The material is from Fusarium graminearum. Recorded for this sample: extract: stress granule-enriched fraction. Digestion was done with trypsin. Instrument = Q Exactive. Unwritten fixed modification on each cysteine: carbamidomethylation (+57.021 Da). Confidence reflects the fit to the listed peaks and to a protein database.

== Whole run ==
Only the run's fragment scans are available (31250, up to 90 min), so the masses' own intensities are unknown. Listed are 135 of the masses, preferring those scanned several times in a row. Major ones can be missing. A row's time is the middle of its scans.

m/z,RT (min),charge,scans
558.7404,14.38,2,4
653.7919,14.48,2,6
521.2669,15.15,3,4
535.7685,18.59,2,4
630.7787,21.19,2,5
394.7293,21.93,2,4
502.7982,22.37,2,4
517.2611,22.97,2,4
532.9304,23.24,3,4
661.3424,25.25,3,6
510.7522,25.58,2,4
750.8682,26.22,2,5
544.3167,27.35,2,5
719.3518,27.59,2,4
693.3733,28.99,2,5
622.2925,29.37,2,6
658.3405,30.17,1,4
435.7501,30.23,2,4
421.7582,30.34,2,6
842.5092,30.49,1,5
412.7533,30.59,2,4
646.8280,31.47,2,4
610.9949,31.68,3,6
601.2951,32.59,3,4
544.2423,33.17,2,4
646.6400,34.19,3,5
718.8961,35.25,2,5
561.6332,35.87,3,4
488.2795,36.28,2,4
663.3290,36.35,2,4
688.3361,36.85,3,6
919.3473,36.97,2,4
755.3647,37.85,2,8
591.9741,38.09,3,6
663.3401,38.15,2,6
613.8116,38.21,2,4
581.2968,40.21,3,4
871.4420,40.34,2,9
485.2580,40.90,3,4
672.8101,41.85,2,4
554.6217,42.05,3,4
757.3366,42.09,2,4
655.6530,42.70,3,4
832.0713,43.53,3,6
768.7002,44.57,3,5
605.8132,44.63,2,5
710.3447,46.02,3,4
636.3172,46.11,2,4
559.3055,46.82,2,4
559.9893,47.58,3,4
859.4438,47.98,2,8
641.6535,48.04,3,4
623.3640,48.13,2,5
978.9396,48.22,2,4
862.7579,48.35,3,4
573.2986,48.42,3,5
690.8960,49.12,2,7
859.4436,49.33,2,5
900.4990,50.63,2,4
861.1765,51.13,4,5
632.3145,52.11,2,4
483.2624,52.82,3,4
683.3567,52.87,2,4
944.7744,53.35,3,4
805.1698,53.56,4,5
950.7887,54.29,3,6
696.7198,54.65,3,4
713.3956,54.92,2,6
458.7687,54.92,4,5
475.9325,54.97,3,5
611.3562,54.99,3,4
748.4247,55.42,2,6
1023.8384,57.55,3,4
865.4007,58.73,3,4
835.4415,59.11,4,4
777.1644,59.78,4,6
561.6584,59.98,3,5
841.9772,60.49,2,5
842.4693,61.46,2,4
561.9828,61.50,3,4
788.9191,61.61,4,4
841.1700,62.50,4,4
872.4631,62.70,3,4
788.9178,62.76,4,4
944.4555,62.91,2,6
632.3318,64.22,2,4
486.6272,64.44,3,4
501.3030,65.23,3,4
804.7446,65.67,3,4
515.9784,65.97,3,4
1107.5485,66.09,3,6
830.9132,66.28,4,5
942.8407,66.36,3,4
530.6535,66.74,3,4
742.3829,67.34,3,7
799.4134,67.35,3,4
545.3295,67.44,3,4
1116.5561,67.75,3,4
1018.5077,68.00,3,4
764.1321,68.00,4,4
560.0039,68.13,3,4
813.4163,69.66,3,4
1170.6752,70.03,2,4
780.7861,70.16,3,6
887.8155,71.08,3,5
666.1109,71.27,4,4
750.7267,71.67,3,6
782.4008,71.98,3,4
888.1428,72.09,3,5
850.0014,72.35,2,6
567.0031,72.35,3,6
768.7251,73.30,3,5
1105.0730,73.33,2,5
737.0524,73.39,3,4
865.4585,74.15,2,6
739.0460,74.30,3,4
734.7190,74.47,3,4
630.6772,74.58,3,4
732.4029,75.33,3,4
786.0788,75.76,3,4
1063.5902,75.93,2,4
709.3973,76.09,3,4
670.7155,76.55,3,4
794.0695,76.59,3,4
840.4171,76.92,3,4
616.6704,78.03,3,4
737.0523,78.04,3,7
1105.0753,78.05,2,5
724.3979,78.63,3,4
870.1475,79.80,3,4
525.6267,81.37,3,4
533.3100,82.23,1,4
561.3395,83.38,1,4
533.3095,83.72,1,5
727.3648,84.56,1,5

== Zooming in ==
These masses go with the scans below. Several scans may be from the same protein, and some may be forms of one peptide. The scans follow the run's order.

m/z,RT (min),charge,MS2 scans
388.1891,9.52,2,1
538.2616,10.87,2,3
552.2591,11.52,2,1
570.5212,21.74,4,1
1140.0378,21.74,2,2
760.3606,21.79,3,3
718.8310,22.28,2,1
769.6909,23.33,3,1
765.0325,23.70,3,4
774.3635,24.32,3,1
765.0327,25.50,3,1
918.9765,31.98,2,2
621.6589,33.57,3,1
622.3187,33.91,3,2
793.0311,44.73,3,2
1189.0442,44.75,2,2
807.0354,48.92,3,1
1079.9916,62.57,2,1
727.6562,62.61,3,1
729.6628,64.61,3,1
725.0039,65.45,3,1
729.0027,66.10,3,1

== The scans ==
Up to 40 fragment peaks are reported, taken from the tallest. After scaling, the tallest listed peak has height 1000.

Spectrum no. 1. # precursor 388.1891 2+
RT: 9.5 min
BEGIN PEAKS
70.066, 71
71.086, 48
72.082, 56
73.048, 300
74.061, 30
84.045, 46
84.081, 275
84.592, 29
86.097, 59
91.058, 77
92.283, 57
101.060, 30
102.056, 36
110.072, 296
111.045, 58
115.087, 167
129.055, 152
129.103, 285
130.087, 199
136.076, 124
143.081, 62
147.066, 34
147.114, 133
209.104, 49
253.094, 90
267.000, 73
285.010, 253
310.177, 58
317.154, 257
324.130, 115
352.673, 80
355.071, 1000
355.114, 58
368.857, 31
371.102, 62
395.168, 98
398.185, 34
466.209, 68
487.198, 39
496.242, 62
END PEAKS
Annotation:
147.11 y1 +K
310.18 y2 +Y
496.24 y4 +DA
317.15 y5++ +H
352.67 y6++ +A
143.08 b2 +AA
395.17 b4 +HD
466.21 b5 +A
129.10 y1-H2O
130.09 y1-NH3
115.09 a2
324.13 int. AHD
487.20 int. HDAY
84.08 immonium K-NH3
110.07 immonium H
136.08 immonium Y
Assignment: AAHDAYK
ID confidence: 0.99

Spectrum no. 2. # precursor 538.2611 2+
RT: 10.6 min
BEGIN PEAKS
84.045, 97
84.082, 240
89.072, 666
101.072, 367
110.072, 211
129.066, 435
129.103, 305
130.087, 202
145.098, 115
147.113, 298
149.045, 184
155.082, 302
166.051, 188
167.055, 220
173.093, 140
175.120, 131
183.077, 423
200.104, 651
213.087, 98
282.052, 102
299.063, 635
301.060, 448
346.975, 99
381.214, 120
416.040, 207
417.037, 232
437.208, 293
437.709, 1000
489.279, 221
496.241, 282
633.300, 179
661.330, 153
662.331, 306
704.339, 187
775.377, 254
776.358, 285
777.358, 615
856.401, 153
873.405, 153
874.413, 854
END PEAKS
Annotation:
147.11 y1 +K
381.21 y3 +AY
496.24 y4 +D
633.30 y5 +H
704.34 y6 +A
775.38 y7 +A
129.07 b2 +GA
200.10 b3 +A
129.10 y1-H2O
130.09 y1-NH3
101.07 a2
84.08 immonium K-NH3
110.07 immonium H
Assignment: GAATAAHDAYK
ID confidence: 0.99

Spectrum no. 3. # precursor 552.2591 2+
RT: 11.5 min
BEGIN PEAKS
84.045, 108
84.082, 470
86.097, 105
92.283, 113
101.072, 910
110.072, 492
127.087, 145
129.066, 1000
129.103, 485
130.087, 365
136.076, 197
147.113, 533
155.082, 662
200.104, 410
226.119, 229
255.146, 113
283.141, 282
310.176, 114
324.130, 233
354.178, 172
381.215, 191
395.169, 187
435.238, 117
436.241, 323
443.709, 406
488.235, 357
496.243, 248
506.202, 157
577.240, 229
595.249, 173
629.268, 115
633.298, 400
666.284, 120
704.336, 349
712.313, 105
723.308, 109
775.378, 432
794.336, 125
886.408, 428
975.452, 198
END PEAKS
Against scan 2, this peptide measures about 28.00 Da heavier. Shared peaks include that scan's b2, b3, y1, y3, y4, y5, y6 and y7.
Annotation:
147.11 y1 +K
310.18 y2 +Y
381.22 y3 +A
496.24 y4 +D
633.30 y5 +H
704.34 y6 +A
775.38 y7 +A
975.45 y9 +AT(+27.99)
488.24 y9++
129.07 b2 +GA
200.10 b3 +A
723.31 b8
794.34 b9 +A
129.10 y1-H2O
130.09 y1-NH3
886.41 y8-H2O
443.71 y8-H2O++
101.07 a2
324.13 int. AHD
395.17 int. AAHD
84.08 immonium K-NH3
110.07 immonium H
136.08 immonium Y
Assignment: GAAT(+27.99)AAHDAYK
ID confidence: 0.90

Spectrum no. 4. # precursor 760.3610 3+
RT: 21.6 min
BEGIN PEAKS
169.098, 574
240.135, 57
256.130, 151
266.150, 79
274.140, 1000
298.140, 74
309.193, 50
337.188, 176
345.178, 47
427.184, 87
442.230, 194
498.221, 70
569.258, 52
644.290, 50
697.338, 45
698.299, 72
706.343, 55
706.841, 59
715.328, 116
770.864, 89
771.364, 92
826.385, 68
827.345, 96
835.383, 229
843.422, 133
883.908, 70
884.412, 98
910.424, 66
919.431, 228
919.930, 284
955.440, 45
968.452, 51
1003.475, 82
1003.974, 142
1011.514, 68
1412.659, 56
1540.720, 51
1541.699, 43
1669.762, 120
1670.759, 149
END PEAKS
Annotation:
274.14 y3 +PAS
345.18 y4 +A
442.23 y5 +P
644.29 b6
715.33 b7 +A
843.42 b8 +K
1011.51 b10 +PA
706.34 b14++
1540.72 b15 +E
770.86 b15++
1669.76 b16 +E
835.38 b16++
883.91 b17++ +P
919.43 b18++ +A
1003.48 b20++ +PA
256.13 y3-H2O
240.14 b2-H2O
427.18 b4-NH3
698.30 b7-NH3
697.34 b14-H2O++
910.42 b18-H2O++
169.10 int. PA
266.15 int. PAP
298.14 int. PAE
337.19 int. PAPA
498.22 int. PAEEA
569.26 int. PAEEAA
706.84 b14++ iso1
771.36 b15++ iso1
884.41 b17++ iso1
919.93 b18++ iso1
1003.97 b20++ iso1
1670.76 b16 iso1
Assignment: KEEGEAAKPAEEAAEEPAPAPAS
ID confidence: 0.99

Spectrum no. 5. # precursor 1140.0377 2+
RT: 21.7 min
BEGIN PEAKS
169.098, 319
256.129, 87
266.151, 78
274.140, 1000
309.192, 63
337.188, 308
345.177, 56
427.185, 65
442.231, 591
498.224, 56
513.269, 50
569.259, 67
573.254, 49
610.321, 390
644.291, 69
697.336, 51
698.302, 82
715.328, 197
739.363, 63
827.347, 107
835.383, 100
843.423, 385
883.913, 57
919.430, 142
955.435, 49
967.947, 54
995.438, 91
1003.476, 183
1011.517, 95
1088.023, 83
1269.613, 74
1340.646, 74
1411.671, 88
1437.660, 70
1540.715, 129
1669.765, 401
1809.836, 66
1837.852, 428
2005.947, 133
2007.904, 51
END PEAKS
The same neutral mass as scan 4, in a different charge state and at about the same time. Recurring here: scan 4's b16, b16++, b17++, b18++, b20++, y3, y4 and y5.
Annotation:
274.14 y3 +PAS
345.18 y4 +A
442.23 y5 +P
513.27 y6 +A
610.32 y7 +P
739.36 y8 +E
573.25 b5
644.29 b6 +A
715.33 b7 +A
843.42 b8 +K
1011.52 b10 +PA
1340.65 b13 +EEA
1411.67 b14 +A
1540.72 b15 +E
1669.77 b16 +E
835.38 b16++
883.91 b17++ +P
1837.85 b18 +A
919.43 b18++
967.95 b19++ +P
2005.95 b20 +A
1003.48 b20++
256.13 y3-H2O
427.19 b4-NH3
698.30 b7-NH3
697.34 b14-H2O++
169.10 int. PA
266.15 int. PAP
337.19 int. PAPA
498.22 int. PAEEA
569.26 int. PAEEAA
Assignment: KEEGEAAKPAEEAAEEPAPAPAS
ID confidence: 0.99

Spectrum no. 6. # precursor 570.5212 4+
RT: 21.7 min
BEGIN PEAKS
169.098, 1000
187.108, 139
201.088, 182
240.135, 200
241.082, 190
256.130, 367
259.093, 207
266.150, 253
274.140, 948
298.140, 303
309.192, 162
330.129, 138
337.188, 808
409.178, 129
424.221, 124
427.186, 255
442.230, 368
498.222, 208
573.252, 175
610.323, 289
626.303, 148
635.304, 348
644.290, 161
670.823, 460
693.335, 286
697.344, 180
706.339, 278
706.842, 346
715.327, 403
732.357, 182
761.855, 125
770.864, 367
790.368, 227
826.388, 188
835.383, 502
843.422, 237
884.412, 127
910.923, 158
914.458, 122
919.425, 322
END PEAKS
The same neutral mass as scan 5, at another charge and at about the same time. Recurring here: that scan's b6, b7, b8, b16++, b18++, y3, y5 and y7.
Annotation:
274.14 y3 +PAS
442.23 y5 +PA
610.32 y7 +PA
573.25 b5
644.29 b6 +A
715.33 b7 +A
843.42 b8 +K
635.30 b12++
670.82 b13++ +A
706.34 b14++ +A
770.86 b15++ +E
835.38 b16++ +E
919.43 b18++ +PA
256.13 y3-H2O
424.22 y5-H2O
240.14 b2-H2O
427.19 b4-NH3
626.30 b12-H2O++
761.86 b15-H2O++
910.92 b18-NH3++
169.10 int. PA
201.09 int. EA
241.08 int. EE-H2O
259.09 int. EE
266.15 int. PAP
298.14 int. PAE
330.13 int. AEE
337.19 int. PAPA
498.22 int. PAEEA
706.84 b14++ iso1
Assignment: KEEGEAAKPAEEAAEEPAPAPAS
ID confidence: 0.99

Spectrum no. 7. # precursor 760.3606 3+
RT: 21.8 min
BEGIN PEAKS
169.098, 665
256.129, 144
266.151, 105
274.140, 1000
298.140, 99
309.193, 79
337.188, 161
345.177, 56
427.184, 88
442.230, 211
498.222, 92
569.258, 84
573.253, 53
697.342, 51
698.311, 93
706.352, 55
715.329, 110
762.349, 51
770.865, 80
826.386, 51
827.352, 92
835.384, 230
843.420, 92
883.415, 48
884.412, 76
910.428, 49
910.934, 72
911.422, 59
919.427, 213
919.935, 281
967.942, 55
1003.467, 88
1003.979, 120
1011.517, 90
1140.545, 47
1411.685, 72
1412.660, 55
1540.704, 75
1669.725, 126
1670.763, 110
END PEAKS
The same neutral mass as scan 5, at another charge and at about the same time. Shared peaks include scan 5's b15, b16++, b18++, b19++, b20++, y3, y4 and y5.
Annotation:
274.14 y3 +PAS
345.18 y4 +A
442.23 y5 +P
573.25 b5
715.33 b7 +AA
843.42 b8 +K
1011.52 b10 +PA
1140.55 b11 +E
1411.69 b14 +EAA
706.35 b14++
1540.70 b15 +E
770.87 b15++
1669.73 b16 +E
835.38 b16++
919.43 b18++ +PA
967.94 b19++ +P
1003.47 b20++ +A
256.13 y3-H2O
427.18 b4-NH3
698.31 b7-NH3
826.39 b8-NH3
697.34 b14-H2O++
762.35 b15-NH3++
910.43 b18-H2O++
169.10 int. PA
266.15 int. PAP
298.14 int. PAE
337.19 int. PAPA
498.22 int. PAEEA
569.26 int. PAEEAA
910.93 b18-H2O++ iso1
919.94 b18++ iso1
Assignment: KEEGEAAKPAEEAAEEPAPAPAS
ID confidence: 0.99

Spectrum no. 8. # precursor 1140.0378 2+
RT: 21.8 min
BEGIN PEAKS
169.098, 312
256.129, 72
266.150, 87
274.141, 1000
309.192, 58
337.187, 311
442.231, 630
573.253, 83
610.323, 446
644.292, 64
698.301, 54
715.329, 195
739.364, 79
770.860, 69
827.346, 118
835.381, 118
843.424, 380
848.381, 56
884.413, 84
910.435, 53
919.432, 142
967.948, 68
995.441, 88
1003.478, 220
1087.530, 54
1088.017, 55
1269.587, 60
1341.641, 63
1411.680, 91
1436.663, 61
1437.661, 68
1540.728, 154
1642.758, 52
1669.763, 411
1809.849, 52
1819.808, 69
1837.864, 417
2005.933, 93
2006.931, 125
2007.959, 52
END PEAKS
Same neutral mass as scan 4, in a different charge state and at about the same time. Shared peaks include scan 4's b15, b15++, b16, b16++, b18++, b20++, y3 and y5.
Annotation:
274.14 y3 +PAS
442.23 y5 +PA
610.32 y7 +PA
739.36 y8 +E
1436.66 y15
573.25 b5
644.29 b6 +A
715.33 b7 +A
843.42 b8 +K
1269.59 b12
1411.68 b14 +AA
1540.73 b15 +E
770.86 b15++
1669.76 b16 +E
835.38 b16++
1837.86 b18 +PA
919.43 b18++
967.95 b19++ +P
2005.93 b20 +A
1003.48 b20++
1087.53 b22++ +PA
256.13 y3-H2O
698.30 b7-NH3
910.44 b18-H2O++
1809.85 a18
169.10 int. PA
266.15 int. PAP
337.19 int. PAPA
1437.66 y15 iso1
2006.93 b20 iso1
Assignment: KEEGEAAKPAEEAAEEPAPAPAS
ID confidence: 0.99

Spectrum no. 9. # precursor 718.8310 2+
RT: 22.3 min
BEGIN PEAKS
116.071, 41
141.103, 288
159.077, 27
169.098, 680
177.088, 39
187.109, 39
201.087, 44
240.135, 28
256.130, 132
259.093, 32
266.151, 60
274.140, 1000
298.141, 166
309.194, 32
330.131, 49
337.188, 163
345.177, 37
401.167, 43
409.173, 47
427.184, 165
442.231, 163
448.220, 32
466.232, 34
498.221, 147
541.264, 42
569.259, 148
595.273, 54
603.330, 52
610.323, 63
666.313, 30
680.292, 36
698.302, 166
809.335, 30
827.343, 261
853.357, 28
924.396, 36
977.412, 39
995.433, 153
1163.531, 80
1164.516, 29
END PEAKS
Relative to scan 6, the neutral mass is about 842.41 Da lighter. Shared peaks include that scan's y3, y5 and y7.
Annotation:
177.09 y2 +AS
274.14 y3 +P
345.18 y4 +A
442.23 y5 +P
610.32 y7 +PA
169.10 b2 +PA
298.14 b3 +E
427.18 b4 +E
498.22 b5 +A
569.26 b6 +A
698.30 b7 +E
827.34 b8 +E
924.40 b9 +P
995.43 b10 +A
1163.53 b12 +PA
159.08 y2-H2O
256.13 y3-H2O
409.17 b4-H2O
680.29 b7-H2O
809.34 b8-H2O
141.10 a2
541.26 a6
201.09 int. AE
240.14 int. APA
259.09 int. EE
266.15 int. PAP
330.13 int. AEE
337.19 int. PAPA
401.17 int. AEEA
Assignment: PAEEAAEEPAPAPAS
ID confidence: 0.99

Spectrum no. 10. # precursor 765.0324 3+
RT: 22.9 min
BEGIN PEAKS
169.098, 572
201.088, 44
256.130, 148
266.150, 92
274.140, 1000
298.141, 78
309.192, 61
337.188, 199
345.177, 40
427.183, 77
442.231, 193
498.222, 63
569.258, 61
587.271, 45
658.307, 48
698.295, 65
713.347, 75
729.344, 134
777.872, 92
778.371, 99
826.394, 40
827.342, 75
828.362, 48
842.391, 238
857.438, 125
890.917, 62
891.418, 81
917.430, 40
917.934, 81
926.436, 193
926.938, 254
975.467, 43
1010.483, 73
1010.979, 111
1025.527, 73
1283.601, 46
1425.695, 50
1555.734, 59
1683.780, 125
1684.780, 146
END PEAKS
Annotation:
274.14 y3 +PAS
345.18 y4 +A
442.23 y5 +P
1010.48 y11
587.27 b5
658.31 b6 +A
729.34 b7 +A
857.44 b8 +K
1025.53 b10 +PA
1425.70 b14
713.35 b14++
777.87 b15++ +E
1683.78 b16 +E
842.39 b16++
890.92 b17++ +P
926.44 b18++ +A
256.13 y3-H2O
427.18 b4-NH3
569.26 b5-H2O
917.43 b18-H2O++
169.10 int. PA
201.09 int. GE(+14.02)
266.15 int. PAP
298.14 int. PAE
337.19 int. PAPA
498.22 int. PAEEA
778.37 b15++ iso1
891.42 b17++ iso1
917.93 b18-H2O++ iso1
926.94 b18++ iso1
1684.78 b16 iso1
Assignment: KEEGE(+14.02)AAKPAEEAAEEPAPAPAS
ID confidence: 0.45
Not ruled out: KE(+14.02)EGEAAKPAEEAAEEPAPAPAS, 0.20; KEE(+14.02)GEAAKPAEEAAEEPAPAPAS, 0.20

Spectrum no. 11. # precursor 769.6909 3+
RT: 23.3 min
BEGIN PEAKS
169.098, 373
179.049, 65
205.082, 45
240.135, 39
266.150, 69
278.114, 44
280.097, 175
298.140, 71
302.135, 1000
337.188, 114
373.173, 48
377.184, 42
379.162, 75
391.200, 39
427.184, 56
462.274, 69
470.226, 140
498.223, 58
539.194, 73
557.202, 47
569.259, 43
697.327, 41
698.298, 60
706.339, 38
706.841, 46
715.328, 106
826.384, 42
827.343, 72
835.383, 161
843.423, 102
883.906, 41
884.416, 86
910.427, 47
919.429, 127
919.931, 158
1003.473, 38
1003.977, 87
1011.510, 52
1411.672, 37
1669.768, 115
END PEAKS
Annotation:
205.08 y2 +AS(+27.99)
302.14 y3 +P
373.17 y4 +A
470.23 y5 +P
715.33 b7
843.42 b8 +K
1011.51 b10 +PA
1411.67 b14
706.34 b14++
1669.77 b16 +EE
835.38 b16++
883.91 b17++ +P
919.43 b18++ +A
1003.47 b20++ +PA
240.14 b2-H2O
427.18 b4-NH3
698.30 b7-NH3
910.43 b18-H2O++
169.10 int. PA
266.15 int. PAP
298.14 int. PAE
337.19 int. PAPA
498.22 int. PAEEA
569.26 int. PAEEAA
706.84 b14++ iso1
919.93 b18++ iso1
1003.98 b20++ iso1
Assignment: KEEGEAAKPAEEAAEEPAPAPAS(+27.99)
ID confidence: 0.40

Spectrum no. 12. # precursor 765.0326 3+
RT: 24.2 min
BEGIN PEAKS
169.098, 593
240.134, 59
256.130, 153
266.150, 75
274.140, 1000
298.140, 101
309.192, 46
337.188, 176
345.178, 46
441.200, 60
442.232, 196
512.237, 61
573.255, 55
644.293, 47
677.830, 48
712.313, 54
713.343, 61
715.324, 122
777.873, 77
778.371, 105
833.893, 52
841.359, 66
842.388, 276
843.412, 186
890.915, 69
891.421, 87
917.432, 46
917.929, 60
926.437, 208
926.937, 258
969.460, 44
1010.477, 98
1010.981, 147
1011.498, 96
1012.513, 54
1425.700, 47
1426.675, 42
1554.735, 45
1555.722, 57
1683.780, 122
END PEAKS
Annotation:
274.14 y3 +PAS
345.18 y4 +A
442.23 y5 +P
1010.48 y11
573.26 b5
644.29 b6 +A
715.32 b7 +A
843.41 b8 +K
1011.50 b10 +PA
677.83 b13++ +EE(+14.02)A
1425.70 b14 +A
713.34 b14++
1554.74 b15 +E
777.87 b15++
1683.78 b16 +E
842.39 b16++
890.92 b17++ +P
926.44 b18++ +A
256.13 y3-H2O
240.13 b2-H2O
917.43 b18-H2O++
917.93 b18-NH3++
169.10 int. PA
266.15 int. PAP
298.14 int. PAE
337.19 int. PAPA
441.20 int. PAEE(+14.02)
512.24 int. PAEE(+14.02)A
778.37 b15++ iso1
891.42 b17++ iso1
926.94 b18++ iso1
Assignment: KEEGEAAKPAEE(+14.02)AAEEPAPAPAS
ID confidence: 0.40
Not ruled out: KEEGEAAKPAE(+14.02)EAAEEPAPAPAS, 0.40

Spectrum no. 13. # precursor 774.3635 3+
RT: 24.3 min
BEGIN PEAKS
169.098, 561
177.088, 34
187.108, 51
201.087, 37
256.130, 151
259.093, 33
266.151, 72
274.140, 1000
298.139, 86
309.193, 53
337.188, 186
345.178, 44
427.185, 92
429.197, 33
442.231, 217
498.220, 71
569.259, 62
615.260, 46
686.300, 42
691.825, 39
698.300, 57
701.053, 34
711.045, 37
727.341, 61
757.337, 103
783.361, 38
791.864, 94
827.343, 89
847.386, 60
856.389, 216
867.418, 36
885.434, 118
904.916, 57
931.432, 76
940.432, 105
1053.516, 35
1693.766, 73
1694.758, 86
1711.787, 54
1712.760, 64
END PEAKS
Relative to scan 4, the neutral mass is about 42.01 Da heavier. Recurring here: that scan's y3, y4 and y5. Moved by the same mass, divided by the ion's charge: that scan's b6 to 686.30, b7 to 757.34, b8 to 885.43, b10 to 1053.52, b14++ to 727.34.
Annotation:
177.09 y2 +AS
274.14 y3 +P
345.18 y4 +A
442.23 y5 +P
429.20 b3 +(+42.01)-KEE
615.26 b5 +GE
686.30 b6 +A
757.34 b7 +A
885.43 b8 +K
1053.52 b10 +PA
691.83 b13++ +EEA
727.34 b14++ +A
791.86 b15++ +E
1711.79 b16 +E
856.39 b16++
904.92 b17++ +P
940.43 b18++ +A
256.13 y3-H2O
867.42 b8-H2O
783.36 b15-NH3++
1693.77 b16-H2O
1694.76 b16-NH3
847.39 b16-H2O++
931.43 b18-H2O++
169.10 int. PA
201.09 int. EA
259.09 int. EE
266.15 int. PAP
298.14 int. PAE
337.19 int. PAPA
427.19 int. PAEE
498.22 int. PAEEA
569.26 int. PAEEAA
Assignment: (+42.01)-KEEGEAAKPAEEAAEEPAPAPAS
ID confidence: 0.80

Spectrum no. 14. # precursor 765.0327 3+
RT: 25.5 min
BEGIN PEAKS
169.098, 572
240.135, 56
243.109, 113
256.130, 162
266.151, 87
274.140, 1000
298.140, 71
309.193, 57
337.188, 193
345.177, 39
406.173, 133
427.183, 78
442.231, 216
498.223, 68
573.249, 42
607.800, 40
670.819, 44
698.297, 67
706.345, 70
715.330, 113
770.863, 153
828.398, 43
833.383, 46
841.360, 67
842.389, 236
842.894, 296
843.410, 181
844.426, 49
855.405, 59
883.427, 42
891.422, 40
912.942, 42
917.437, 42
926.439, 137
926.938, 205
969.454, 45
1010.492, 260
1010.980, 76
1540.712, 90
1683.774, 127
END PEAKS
Annotation:
274.14 y3 +PAS
345.18 y4 +A
442.23 y5 +P
573.25 b5
715.33 b7 +AA
843.41 b8 +K
670.82 b13++
706.35 b14++ +A
1540.71 b15 +E
770.86 b15++
1683.77 b16 +E(+14.02)
842.39 b16++
926.44 b18++ +PA
1010.49 b20++ +PA
256.13 y3-H2O
240.14 b2-H2O
427.18 b4-NH3
698.30 b7-NH3
833.38 b16-H2O++
917.44 b18-H2O++
169.10 int. PA
266.15 int. PAP
298.14 int. PAE
337.19 int. PAPA
498.22 int. PAEEA
842.89 b16++ iso1
926.94 b18++ iso1
Assignment: KEEGEAAKPAEEAAEE(+14.02)PAPAPAS
ID confidence: 0.40

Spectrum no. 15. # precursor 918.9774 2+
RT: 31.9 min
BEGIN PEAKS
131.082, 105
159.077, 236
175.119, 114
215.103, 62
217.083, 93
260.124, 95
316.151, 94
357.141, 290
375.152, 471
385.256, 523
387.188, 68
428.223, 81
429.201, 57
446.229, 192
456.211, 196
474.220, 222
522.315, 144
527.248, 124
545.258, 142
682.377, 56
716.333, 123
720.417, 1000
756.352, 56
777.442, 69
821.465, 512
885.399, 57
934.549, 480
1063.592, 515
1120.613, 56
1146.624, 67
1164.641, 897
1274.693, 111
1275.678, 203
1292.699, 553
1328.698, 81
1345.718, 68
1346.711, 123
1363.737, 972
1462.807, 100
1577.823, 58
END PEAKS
Annotation:
175.12 y1 +R
385.26 y3 +PI
522.32 y4 +H
720.42 y6 +PT
821.47 y7 +T
934.55 y8 +L
1063.59 y9 +E
1164.64 y10 +T
1292.70 y11 +Q
1363.74 y12 +A
682.38 y12++
1462.81 y13 +V
1577.82 y14 +D
159.08 b2 +SA
260.12 b3 +T
375.15 b4 +D
474.22 b5 +V
545.26 b6 +A
1146.62 y10-H2O
1274.69 y11-H2O
1275.68 y11-NH3
1345.72 y12-H2O
1346.71 y12-NH3
357.14 b4-H2O
456.21 b5-H2O
527.25 b6-H2O
756.35 b8-H2O
885.40 b9-H2O
131.08 a2
215.10 int. DV
217.08 int. TD
316.15 int. TDV
387.19 int. ATDV
Assignment: SATDVAQTELTPTHPIR
ID confidence: 0.99

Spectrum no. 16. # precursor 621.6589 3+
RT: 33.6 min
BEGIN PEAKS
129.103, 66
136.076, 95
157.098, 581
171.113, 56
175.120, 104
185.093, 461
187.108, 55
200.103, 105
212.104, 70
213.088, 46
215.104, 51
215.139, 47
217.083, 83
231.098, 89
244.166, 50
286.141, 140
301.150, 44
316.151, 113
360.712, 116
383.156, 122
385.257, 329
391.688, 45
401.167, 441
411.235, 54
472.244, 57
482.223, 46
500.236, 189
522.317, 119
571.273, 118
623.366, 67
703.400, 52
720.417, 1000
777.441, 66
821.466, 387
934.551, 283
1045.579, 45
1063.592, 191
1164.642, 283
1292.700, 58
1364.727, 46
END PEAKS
Compared with scan 15, this peptide measures about 26.01 Da heavier. Shared peaks include scan 15's y3, y4, y6, y7, y8, y9, y10 and y11. Shifted by that mass: scan 15's b2 to 185.09, b3 to 286.14, b4 to 401.17, b5 to 500.24, b6 to 571.27.
Annotation:
175.12 y1 +R
385.26 y3 +PI
522.32 y4 +H
623.37 y5 +T
720.42 y6 +P
360.71 y6++
821.47 y7 +T
411.24 y7++
934.55 y8 +L
1063.59 y9 +E
1164.64 y10 +T
1292.70 y11 +Q
185.09 b2 +(+26.02)-SA
286.14 b3 +T
401.17 b4 +D
500.24 b5 +V
571.27 b6 +A
1045.58 y9-H2O
383.16 b4-H2O
482.22 b5-H2O
157.10 a2
472.24 a5
171.11 int. VA
187.11 int. DV-CO
200.10 int. AQ
213.09 int. TE-H2O
215.10 int. DV
215.14 int. LT
217.08 int. TD
231.10 int. TE
301.15 int. AQT
316.15 int. TDV
Assignment: (+26.02)-SATDVAQTELTPTHPIR
ID confidence: 0.90

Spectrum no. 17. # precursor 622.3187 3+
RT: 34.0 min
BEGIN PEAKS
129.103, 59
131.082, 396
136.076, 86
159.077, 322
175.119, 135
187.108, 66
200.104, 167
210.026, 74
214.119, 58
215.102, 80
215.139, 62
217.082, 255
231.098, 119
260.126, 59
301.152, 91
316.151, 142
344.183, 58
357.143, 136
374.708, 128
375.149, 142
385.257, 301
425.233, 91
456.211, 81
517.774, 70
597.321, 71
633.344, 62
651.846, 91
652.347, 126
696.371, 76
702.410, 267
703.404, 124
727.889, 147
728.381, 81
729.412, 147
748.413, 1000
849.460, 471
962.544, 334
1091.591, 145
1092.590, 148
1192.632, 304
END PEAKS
Compared with scan 15, this peptide measures about 27.99 Da heavier. The peaks in common include that scan's b2, b3, b4, y1 and y3. Moved by the same mass: scan 15's y6 to 748.41, y7 to 849.46, y8 to 962.54, y9 to 1091.59, y10 to 1192.63.
Annotation:
175.12 y1 +R
385.26 y3 +PI
748.41 y6 +PT(+27.99)H
374.71 y6++
849.46 y7 +T
425.23 y7++
962.54 y8 +L
1091.59 y9 +E
1192.63 y10 +T
696.37 y12++ +AQ
159.08 b2 +SA
260.13 b3 +T
375.15 b4 +D
633.34 y5-H2O
651.85 y11-H2O++
357.14 b4-H2O
456.21 b5-H2O
131.08 a2
187.11 int. DV-CO
200.10 int. AQ
215.10 int. DV
215.14 int. LT
217.08 int. TD
231.10 int. TE
301.15 int. AQT
316.15 int. TDV
344.18 int. TEL
652.35 y11-H2O++ iso1
1092.59 y9 iso1
Assignment: SATDVAQTELTPT(+27.99)HPIR
ID confidence: 0.85

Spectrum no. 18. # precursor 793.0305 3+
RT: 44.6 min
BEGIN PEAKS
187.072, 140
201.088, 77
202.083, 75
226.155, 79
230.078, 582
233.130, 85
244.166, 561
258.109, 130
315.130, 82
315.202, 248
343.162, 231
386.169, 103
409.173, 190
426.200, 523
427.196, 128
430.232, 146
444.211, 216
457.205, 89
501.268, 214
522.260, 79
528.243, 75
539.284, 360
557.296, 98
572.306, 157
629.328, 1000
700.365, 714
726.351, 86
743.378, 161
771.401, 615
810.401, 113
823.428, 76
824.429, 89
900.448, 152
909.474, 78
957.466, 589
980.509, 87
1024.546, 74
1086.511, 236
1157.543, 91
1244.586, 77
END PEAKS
Annotation:
244.17 y2 +PK
315.20 y3 +A
430.23 y4 +D
501.27 y5 +A
572.31 y6 +A
629.33 y7 +G
700.37 y8 +A
771.40 y9 +A
900.45 y10 +E
957.47 y11 +G
1086.51 y12 +E
1157.54 y13 +A
1244.59 y14 +S
230.08 b2 +DN
343.16 b3 +L
444.21 b4 +T
557.30 b5 +L
743.38 b6 +W
226.16 y2-H2O
426.20 b4-H2O
539.28 b5-H2O
726.35 b6-NH3
202.08 a2
187.07 int. EG
201.09 int. AE
258.11 int. AEG
315.13 int. GAAD
Assignment: DNLTLWTSSDSAEGEAAGAADAPK
ID confidence: 0.99

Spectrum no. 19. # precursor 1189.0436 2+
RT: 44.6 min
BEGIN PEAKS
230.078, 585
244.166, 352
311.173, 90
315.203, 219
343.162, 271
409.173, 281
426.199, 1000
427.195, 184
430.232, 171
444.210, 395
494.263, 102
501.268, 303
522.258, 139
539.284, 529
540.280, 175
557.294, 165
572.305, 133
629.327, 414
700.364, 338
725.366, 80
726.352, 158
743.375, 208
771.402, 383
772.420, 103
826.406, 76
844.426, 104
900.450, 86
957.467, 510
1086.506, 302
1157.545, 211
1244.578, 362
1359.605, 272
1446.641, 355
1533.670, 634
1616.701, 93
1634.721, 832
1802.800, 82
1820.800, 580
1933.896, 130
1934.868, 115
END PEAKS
The same neutral mass as scan 18, at another charge and at about the same time. The peaks in common include scan 18's y7, y8, y9, y10, y11, y12, y13 and y14.
Annotation:
244.17 y2 +PK
315.20 y3 +A
430.23 y4 +D
501.27 y5 +A
572.31 y6 +A
629.33 y7 +G
700.36 y8 +A
771.40 y9 +A
900.45 y10 +E
957.47 y11 +G
1086.51 y12 +E
1157.55 y13 +A
1244.58 y14 +S
1359.61 y15 +D
1446.64 y16 +S
1533.67 y17 +S
1634.72 y18 +T
1820.80 y19 +W
1933.90 y20 +L
230.08 b2 +DN
343.16 b3 +L
444.21 b4 +T
557.29 b5 +L
743.38 b6 +W
844.43 b7 +T
1616.70 y18-H2O
1802.80 y19-H2O
426.20 b4-H2O
539.28 b5-H2O
725.37 b6-H2O
726.35 b6-NH3
826.41 b7-H2O
Assignment: DNLTLWTSSDSAEGEAAGAADAPK
ID confidence: 0.99

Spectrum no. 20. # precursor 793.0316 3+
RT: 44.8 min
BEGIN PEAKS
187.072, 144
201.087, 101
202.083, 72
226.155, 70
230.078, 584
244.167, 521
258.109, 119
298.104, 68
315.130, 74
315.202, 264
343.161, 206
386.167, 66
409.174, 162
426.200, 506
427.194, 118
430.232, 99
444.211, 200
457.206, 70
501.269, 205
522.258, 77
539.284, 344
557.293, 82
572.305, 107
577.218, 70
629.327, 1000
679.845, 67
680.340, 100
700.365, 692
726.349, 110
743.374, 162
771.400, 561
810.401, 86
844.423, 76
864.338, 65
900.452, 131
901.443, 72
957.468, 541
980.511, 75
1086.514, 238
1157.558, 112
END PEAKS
Same neutral mass as scan 19, at another charge and at about the same time. Shared peaks include that scan's y6, y7, y8, y9, y10, y11, y12 and y13.
Annotation:
244.17 y2 +PK
315.20 y3 +A
430.23 y4 +D
501.27 y5 +A
572.31 y6 +A
629.33 y7 +G
700.37 y8 +A
771.40 y9 +A
900.45 y10 +E
957.47 y11 +G
1086.51 y12 +E
1157.56 y13 +A
230.08 b2 +DN
343.16 b3 +L
444.21 b4 +T
557.29 b5 +L
743.37 b6 +W
844.42 b7 +T
226.16 y2-H2O
426.20 b4-H2O
539.28 b5-H2O
726.35 b6-NH3
202.08 a2
187.07 int. EG
201.09 int. AE
258.11 int. AEG
315.13 int. GAAD
Assignment: DNLTLWTSSDSAEGEAAGAADAPK
ID confidence: 0.99

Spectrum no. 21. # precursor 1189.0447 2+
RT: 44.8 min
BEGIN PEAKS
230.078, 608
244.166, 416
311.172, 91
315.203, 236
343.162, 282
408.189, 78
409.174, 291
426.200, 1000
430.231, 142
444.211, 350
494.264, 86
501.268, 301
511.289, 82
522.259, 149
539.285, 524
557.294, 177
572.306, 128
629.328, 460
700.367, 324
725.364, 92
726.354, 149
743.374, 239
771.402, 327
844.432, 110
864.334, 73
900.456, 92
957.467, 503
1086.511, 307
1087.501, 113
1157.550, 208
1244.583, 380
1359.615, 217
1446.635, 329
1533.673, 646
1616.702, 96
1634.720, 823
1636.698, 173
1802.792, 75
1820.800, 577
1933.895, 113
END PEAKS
Same neutral mass as scan 20, at another charge and at about the same time. Shared peaks include that scan's y5, y6, y7, y8, y9, y11, y12 and y13.
Annotation:
244.17 y2 +PK
315.20 y3 +A
430.23 y4 +D
501.27 y5 +A
572.31 y6 +A
629.33 y7 +G
700.37 y8 +A
771.40 y9 +A
957.47 y11 +GE
1086.51 y12 +E
1157.55 y13 +A
1244.58 y14 +S
1359.62 y15 +D
1446.64 y16 +S
1533.67 y17 +S
1634.72 y18 +T
1820.80 y19 +W
1933.90 y20 +L
230.08 b2 +DN
343.16 b3 +L
444.21 b4 +T
557.29 b5 +L
743.37 b6 +W
1616.70 y18-H2O
1802.79 y19-H2O
426.20 b4-H2O
539.29 b5-H2O
725.36 b6-H2O
726.35 b6-NH3
Assignment: DNLTLWTSSDSAEGEAAGAADAPK
ID confidence: 0.99

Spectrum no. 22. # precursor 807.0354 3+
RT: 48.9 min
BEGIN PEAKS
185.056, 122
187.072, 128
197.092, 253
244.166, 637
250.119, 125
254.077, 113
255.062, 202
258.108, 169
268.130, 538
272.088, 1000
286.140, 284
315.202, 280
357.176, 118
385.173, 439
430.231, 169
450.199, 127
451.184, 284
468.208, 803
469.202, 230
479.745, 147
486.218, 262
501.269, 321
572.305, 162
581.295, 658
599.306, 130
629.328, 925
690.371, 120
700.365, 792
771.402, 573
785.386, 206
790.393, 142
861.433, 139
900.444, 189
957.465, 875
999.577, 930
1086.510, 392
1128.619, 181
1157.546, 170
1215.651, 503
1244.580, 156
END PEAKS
Relative to scan 21, this peptide measures about 42.01 Da heavier. Shared peaks include scan 21's y6, y7, y8, y9, y11, y12, y13 and y14. Moved by the same mass: scan 21's b2 to 272.09, b3 to 385.17, b4 to 486.22, b5 to 599.31, b6 to 785.39.
Annotation:
244.17 y2 +PK
315.20 y3 +A
430.23 y4 +D
501.27 y5 +A
572.31 y6 +A
629.33 y7 +G
700.37 y8 +A
771.40 y9 +A
900.44 y10 +E
957.47 y11 +G
1086.51 y12 +E
1157.55 y13 +A
1244.58 y14 +S
272.09 b2 +(+42.01)-DN
385.17 b3 +L
486.22 b4 +T
599.31 b5 +L
785.39 b6 +W
254.08 b2-H2O
255.06 b2-NH3
468.21 b4-H2O
581.30 b5-H2O
357.18 a3
187.07 int. EG
258.11 int. AEG
Assignment: (+42.01)-DNLTLWTSSDSAEGEAAGAADAPK
ID confidence: 0.85

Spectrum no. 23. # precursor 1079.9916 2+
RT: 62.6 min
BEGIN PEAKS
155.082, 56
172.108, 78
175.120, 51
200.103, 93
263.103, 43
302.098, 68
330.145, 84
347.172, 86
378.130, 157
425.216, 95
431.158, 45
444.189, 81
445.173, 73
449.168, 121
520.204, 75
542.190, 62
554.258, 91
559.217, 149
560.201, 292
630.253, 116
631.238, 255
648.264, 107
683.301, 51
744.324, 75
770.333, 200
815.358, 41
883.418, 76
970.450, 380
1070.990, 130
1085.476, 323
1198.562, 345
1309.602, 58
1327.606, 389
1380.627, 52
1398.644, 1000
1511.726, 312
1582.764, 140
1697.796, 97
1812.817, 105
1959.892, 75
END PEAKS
Annotation:
175.12 y1 +R
425.22 y3 +SY
554.26 y4 +E
683.30 y5 +E
770.33 y6 +S
883.42 y7 +L
970.45 y8 +S
1085.48 y9 +D
1198.56 y10 +L
1327.61 y11 +E
1398.64 y12 +A
1511.73 y13 +I
1582.76 y14 +A
1697.80 y15 +D
1812.82 y16 +D
1959.89 y17 +F
200.10 b2 +QA
347.17 b3 +F
648.26 b6 +DDA
1309.60 y11-H2O
1380.63 y12-H2O
330.15 b3-NH3
444.19 b4-H2O
445.17 b4-NH3
559.22 b5-H2O
560.20 b5-NH3
630.25 b6-H2O
631.24 b6-NH3
744.32 b7-NH3
815.36 b8-NH3
172.11 a2
1070.99 parent-H2O++
263.10 int. FD
302.10 int. DDA
378.13 int. FDD
449.17 int. AFDD
Assignment: QAFDDAIAELDSLSEESYR
ID confidence: 0.99

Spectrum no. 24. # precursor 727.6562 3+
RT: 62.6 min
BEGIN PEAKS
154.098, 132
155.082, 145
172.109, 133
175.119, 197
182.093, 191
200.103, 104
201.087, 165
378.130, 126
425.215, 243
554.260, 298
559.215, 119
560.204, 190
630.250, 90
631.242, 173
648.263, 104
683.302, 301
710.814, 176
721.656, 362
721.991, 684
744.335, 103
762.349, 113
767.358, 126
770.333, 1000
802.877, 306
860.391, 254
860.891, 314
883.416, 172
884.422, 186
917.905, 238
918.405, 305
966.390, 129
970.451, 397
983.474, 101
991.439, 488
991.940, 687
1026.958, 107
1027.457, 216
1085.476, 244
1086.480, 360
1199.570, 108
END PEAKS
Compared with scan 23, the neutral mass is about 21.98 Da heavier. Shared peaks include scan 23's y1, y3, y4, y5, y6, y7, y8 and y9.
Annotation:
175.12 y1 +R
425.22 y3 +SY
554.26 y4 +E
683.30 y5 +E
770.33 y6 +S
883.42 y7 +L
970.45 y8 +S
1085.48 y9 +D
710.81 y12++ +AE(+21.98)L
767.36 y13++ +I
802.88 y14++ +A
860.39 y15++ +D
917.91 y16++ +D
991.44 y17++ +F
1026.96 y18++ +A
200.10 b2 +QA
648.26 b6
182.09 b2-H2O
559.22 b5-H2O
560.20 b5-NH3
630.25 b6-H2O
631.24 b6-NH3
966.39 b9-NH3
172.11 a2
721.66 parent-H2O+++
721.99 parent-NH3+++
378.13 int. FDD
860.89 y15++ iso1
884.42 y7 iso1
918.41 y16++ iso1
991.94 y17++ iso1
1027.46 y18++ iso1
Assignment: QAFDDAIAELDSLSEESYR + a sodium ion in place of a proton (+21.982 Da) (site open)
ID confidence: 0.90

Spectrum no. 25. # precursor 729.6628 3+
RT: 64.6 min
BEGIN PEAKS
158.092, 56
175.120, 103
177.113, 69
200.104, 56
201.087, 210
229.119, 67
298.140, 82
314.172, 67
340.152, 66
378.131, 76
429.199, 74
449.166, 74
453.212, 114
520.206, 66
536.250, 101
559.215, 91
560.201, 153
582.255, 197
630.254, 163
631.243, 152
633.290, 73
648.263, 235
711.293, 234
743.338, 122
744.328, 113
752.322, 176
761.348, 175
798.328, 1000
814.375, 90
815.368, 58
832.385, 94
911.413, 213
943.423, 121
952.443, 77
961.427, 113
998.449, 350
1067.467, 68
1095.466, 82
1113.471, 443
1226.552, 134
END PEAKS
Relative to scan 23, this peptide measures about 28.00 Da heavier. The peaks in common include scan 23's b2, b6 and y1. Moved by the same mass: that scan's y3 to 453.21, y4 to 582.26, y5 to 711.29, y6 to 798.33, y7 to 911.41.
Annotation:
175.12 y1 +R
453.21 y3 +S(+27.99)Y
582.26 y4 +E
711.29 y5 +E
798.33 y6 +S
911.41 y7 +L
998.45 y8 +S
1113.47 y9 +D
1226.55 y10 +L
200.10 b2 +QA
648.26 b6
761.35 b7 +I
832.39 b8 +A
961.43 b9 +E
158.09 y1-NH3
1095.47 y9-H2O
559.22 b5-H2O
560.20 b5-NH3
630.25 b6-H2O
631.24 b6-NH3
743.34 b7-H2O
744.33 b7-NH3
814.38 b8-H2O
943.42 b9-H2O
201.09 int. AE
229.12 int. LD
314.17 int. IAE
378.13 int. FDD
429.20 int. AELD
449.17 int. AFDD
Assignment: QAFDDAIAELDSLSEES(+27.99)YR
ID confidence: 0.90

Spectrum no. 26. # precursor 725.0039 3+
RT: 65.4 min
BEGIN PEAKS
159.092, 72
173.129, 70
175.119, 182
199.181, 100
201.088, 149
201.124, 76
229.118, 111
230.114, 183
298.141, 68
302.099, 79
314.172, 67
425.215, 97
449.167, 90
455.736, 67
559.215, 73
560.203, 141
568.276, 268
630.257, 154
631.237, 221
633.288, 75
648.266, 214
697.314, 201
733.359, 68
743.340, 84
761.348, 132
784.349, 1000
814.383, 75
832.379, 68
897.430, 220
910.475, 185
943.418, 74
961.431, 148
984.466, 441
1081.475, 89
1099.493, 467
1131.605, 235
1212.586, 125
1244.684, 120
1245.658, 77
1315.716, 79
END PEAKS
Relative to scan 23, the neutral mass is about 14.02 Da heavier. The peaks in common include scan 23's b6, y1 and y3. Moved by the same mass: that scan's y4 to 568.28, y5 to 697.31, y6 to 784.35, y7 to 897.43, y8 to 984.47.
Annotation:
175.12 y1 +R
425.22 y3 +SY
568.28 y4 +E(+14.02)
697.31 y5 +E
784.35 y6 +S
897.43 y7 +L
984.47 y8 +S
1099.49 y9 +D
1212.59 y10 +L
648.27 b6
761.35 b7 +I
832.38 b8 +A
961.43 b9 +E
1081.48 y9-H2O
559.22 b5-H2O
560.20 b5-NH3
630.26 b6-H2O
631.24 b6-NH3
743.34 b7-H2O
814.38 b8-H2O
943.42 b9-H2O
733.36 a7
173.13 int. SL-CO
201.09 int. AE
201.12 int. SL
229.12 int. LD
302.10 int. DDA
314.17 int. IAE
449.17 int. AFDD
Assignment: QAFDDAIAELDSLSEE(+14.02)SYR
ID confidence: 0.85

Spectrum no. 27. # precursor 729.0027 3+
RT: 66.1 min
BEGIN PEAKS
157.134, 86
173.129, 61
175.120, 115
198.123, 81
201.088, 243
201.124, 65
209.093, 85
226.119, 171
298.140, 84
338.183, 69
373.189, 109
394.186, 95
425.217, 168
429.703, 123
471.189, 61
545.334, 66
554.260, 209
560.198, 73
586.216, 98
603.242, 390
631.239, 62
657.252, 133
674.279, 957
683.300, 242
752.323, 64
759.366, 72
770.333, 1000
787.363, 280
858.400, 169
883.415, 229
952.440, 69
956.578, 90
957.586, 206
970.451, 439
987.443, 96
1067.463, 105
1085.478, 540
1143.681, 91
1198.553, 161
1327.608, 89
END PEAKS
Relative to scan 23, this peptide measures about 26.02 Da heavier. Shared peaks include scan 23's y4, y5, y6, y7, y8, y9, y10 and y11. Shifted by that mass: that scan's b2 to 226.12, b3 to 373.19, b6 to 674.28.
Annotation:
175.12 y1 +R
338.18 y2 +Y
425.22 y3 +S
554.26 y4 +E
683.30 y5 +E
770.33 y6 +S
883.42 y7 +L
970.45 y8 +S
1085.48 y9 +D
1198.55 y10 +L
1327.61 y11 +E
226.12 b2 +(+26.02)-QA
373.19 b3 +F
603.24 b5 +DD
674.28 b6 +A
787.36 b7 +I
858.40 b8 +A
987.44 b9 +E
752.32 y6-H2O
952.44 y8-H2O
1067.46 y9-H2O
209.09 b2-NH3
471.19 b4-NH3
586.22 b5-NH3
657.25 b6-NH3
198.12 a2
759.37 a7
173.13 int. SL-CO
201.09 int. AE
201.12 int. SL
Assignment: (+26.02)-QAFDDAIAELDSLSEESYR
ID confidence: 0.85

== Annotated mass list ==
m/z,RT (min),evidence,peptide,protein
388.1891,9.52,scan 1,AAHDAYK,14-3-3 domain-containing protein (A0A4E9ECY4)
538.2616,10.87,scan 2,GAATAAHDAYK,14-3-3 domain-containing protein (A0A4E9ECY4)
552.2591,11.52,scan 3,GAAT(+27.99)AAHDAYK,14-3-3 domain-containing protein (A0A4E9ECY4)
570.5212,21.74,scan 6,KEEGEAAKPAEEAAEEPAPAPAS,14-3-3 domain-containing protein (A0A4E9ECY4)
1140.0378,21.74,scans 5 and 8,KEEGEAAKPAEEAAEEPAPAPAS,14-3-3 domain-containing protein (A0A4E9ECY4)
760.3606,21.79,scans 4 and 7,KEEGEAAKPAEEAAEEPAPAPAS,14-3-3 domain-containing protein (A0A4E9ECY4)
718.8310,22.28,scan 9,PAEEAAEEPAPAPAS,14-3-3 domain-containing protein (A0A4E9ECY4)
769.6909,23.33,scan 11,KEEGEAAKPAEEAAEEPAPAPAS(+27.99) (only a guess),"14-3-3 domain-containing protein (A0A4E9ECY4), if the peptide is right"
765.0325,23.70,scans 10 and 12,KEEGE(+14.02)AAKPAEEAAEEPAPAPAS (site uncertain),14-3-3 domain-containing protein (A0A4E9ECY4)
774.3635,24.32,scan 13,(+42.01)-KEEGEAAKPAEEAAEEPAPAPAS (uncertain),"14-3-3 domain-containing protein (A0A4E9ECY4), if the peptide is right"
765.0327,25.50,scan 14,KEEGEAAKPAEEAAEE(+14.02)PAPAPAS (only a guess),"14-3-3 domain-containing protein (A0A4E9ECY4), if the peptide is right"
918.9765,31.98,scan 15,SATDVAQTELTPTHPIR,14-3-3 domain-containing protein (A0A4E9ECY4)
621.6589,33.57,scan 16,(+26.02)-SATDVAQTELTPTHPIR,14-3-3 domain-containing protein (A0A4E9ECY4)
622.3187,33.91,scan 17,SATDVAQTELTPT(+27.99)HPIR,14-3-3 domain-containing protein (A0A4E9ECY4)
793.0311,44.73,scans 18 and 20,DNLTLWTSSDSAEGEAAGAADAPK,14-3-3 domain-containing protein (A0A4E9ECY4)
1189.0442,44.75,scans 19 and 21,DNLTLWTSSDSAEGEAAGAADAPK,14-3-3 domain-containing protein (A0A4E9ECY4)
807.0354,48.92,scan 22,(+42.01)-DNLTLWTSSDSAEGEAAGAADAPK,14-3-3 domain-containing protein (A0A4E9ECY4)
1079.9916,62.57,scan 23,QAFDDAIAELDSLSEESYR,14-3-3 domain-containing protein (A0A4E9ECY4)
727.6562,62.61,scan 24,QAFDDAIAELDSLSEESYR + a sodium ion in place of a proton (+21.982 Da) (site open),14-3-3 domain-containing protein (A0A4E9ECY4)
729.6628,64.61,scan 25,QAFDDAIAELDSLSEES(+27.99)YR,14-3-3 domain-containing protein (A0A4E9ECY4)
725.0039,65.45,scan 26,QAFDDAIAELDSLSEE(+14.02)SYR,14-3-3 domain-containing protein (A0A4E9ECY4)
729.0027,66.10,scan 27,(+26.02)-QAFDDAIAELDSLSEESYR,14-3-3 domain-containing protein (A0A4E9ECY4)

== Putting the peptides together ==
- Scans 1, 2, 3, 4, 5, 6, 7, 8, 9, 10, 12, 15, 16, 17, 18, 19, 20, 21, 22, 23, 24, 25, 26 and 27: 7 peptides of 14-3-3 domain-containing protein (FUG_LOCUS257635, A0A4E9ECY4, Gibberella zeae). These scans cover residues 162-189, 216-234 and 245-291 of its 291 residues. Scans 11, 13 and 14 may belong here too.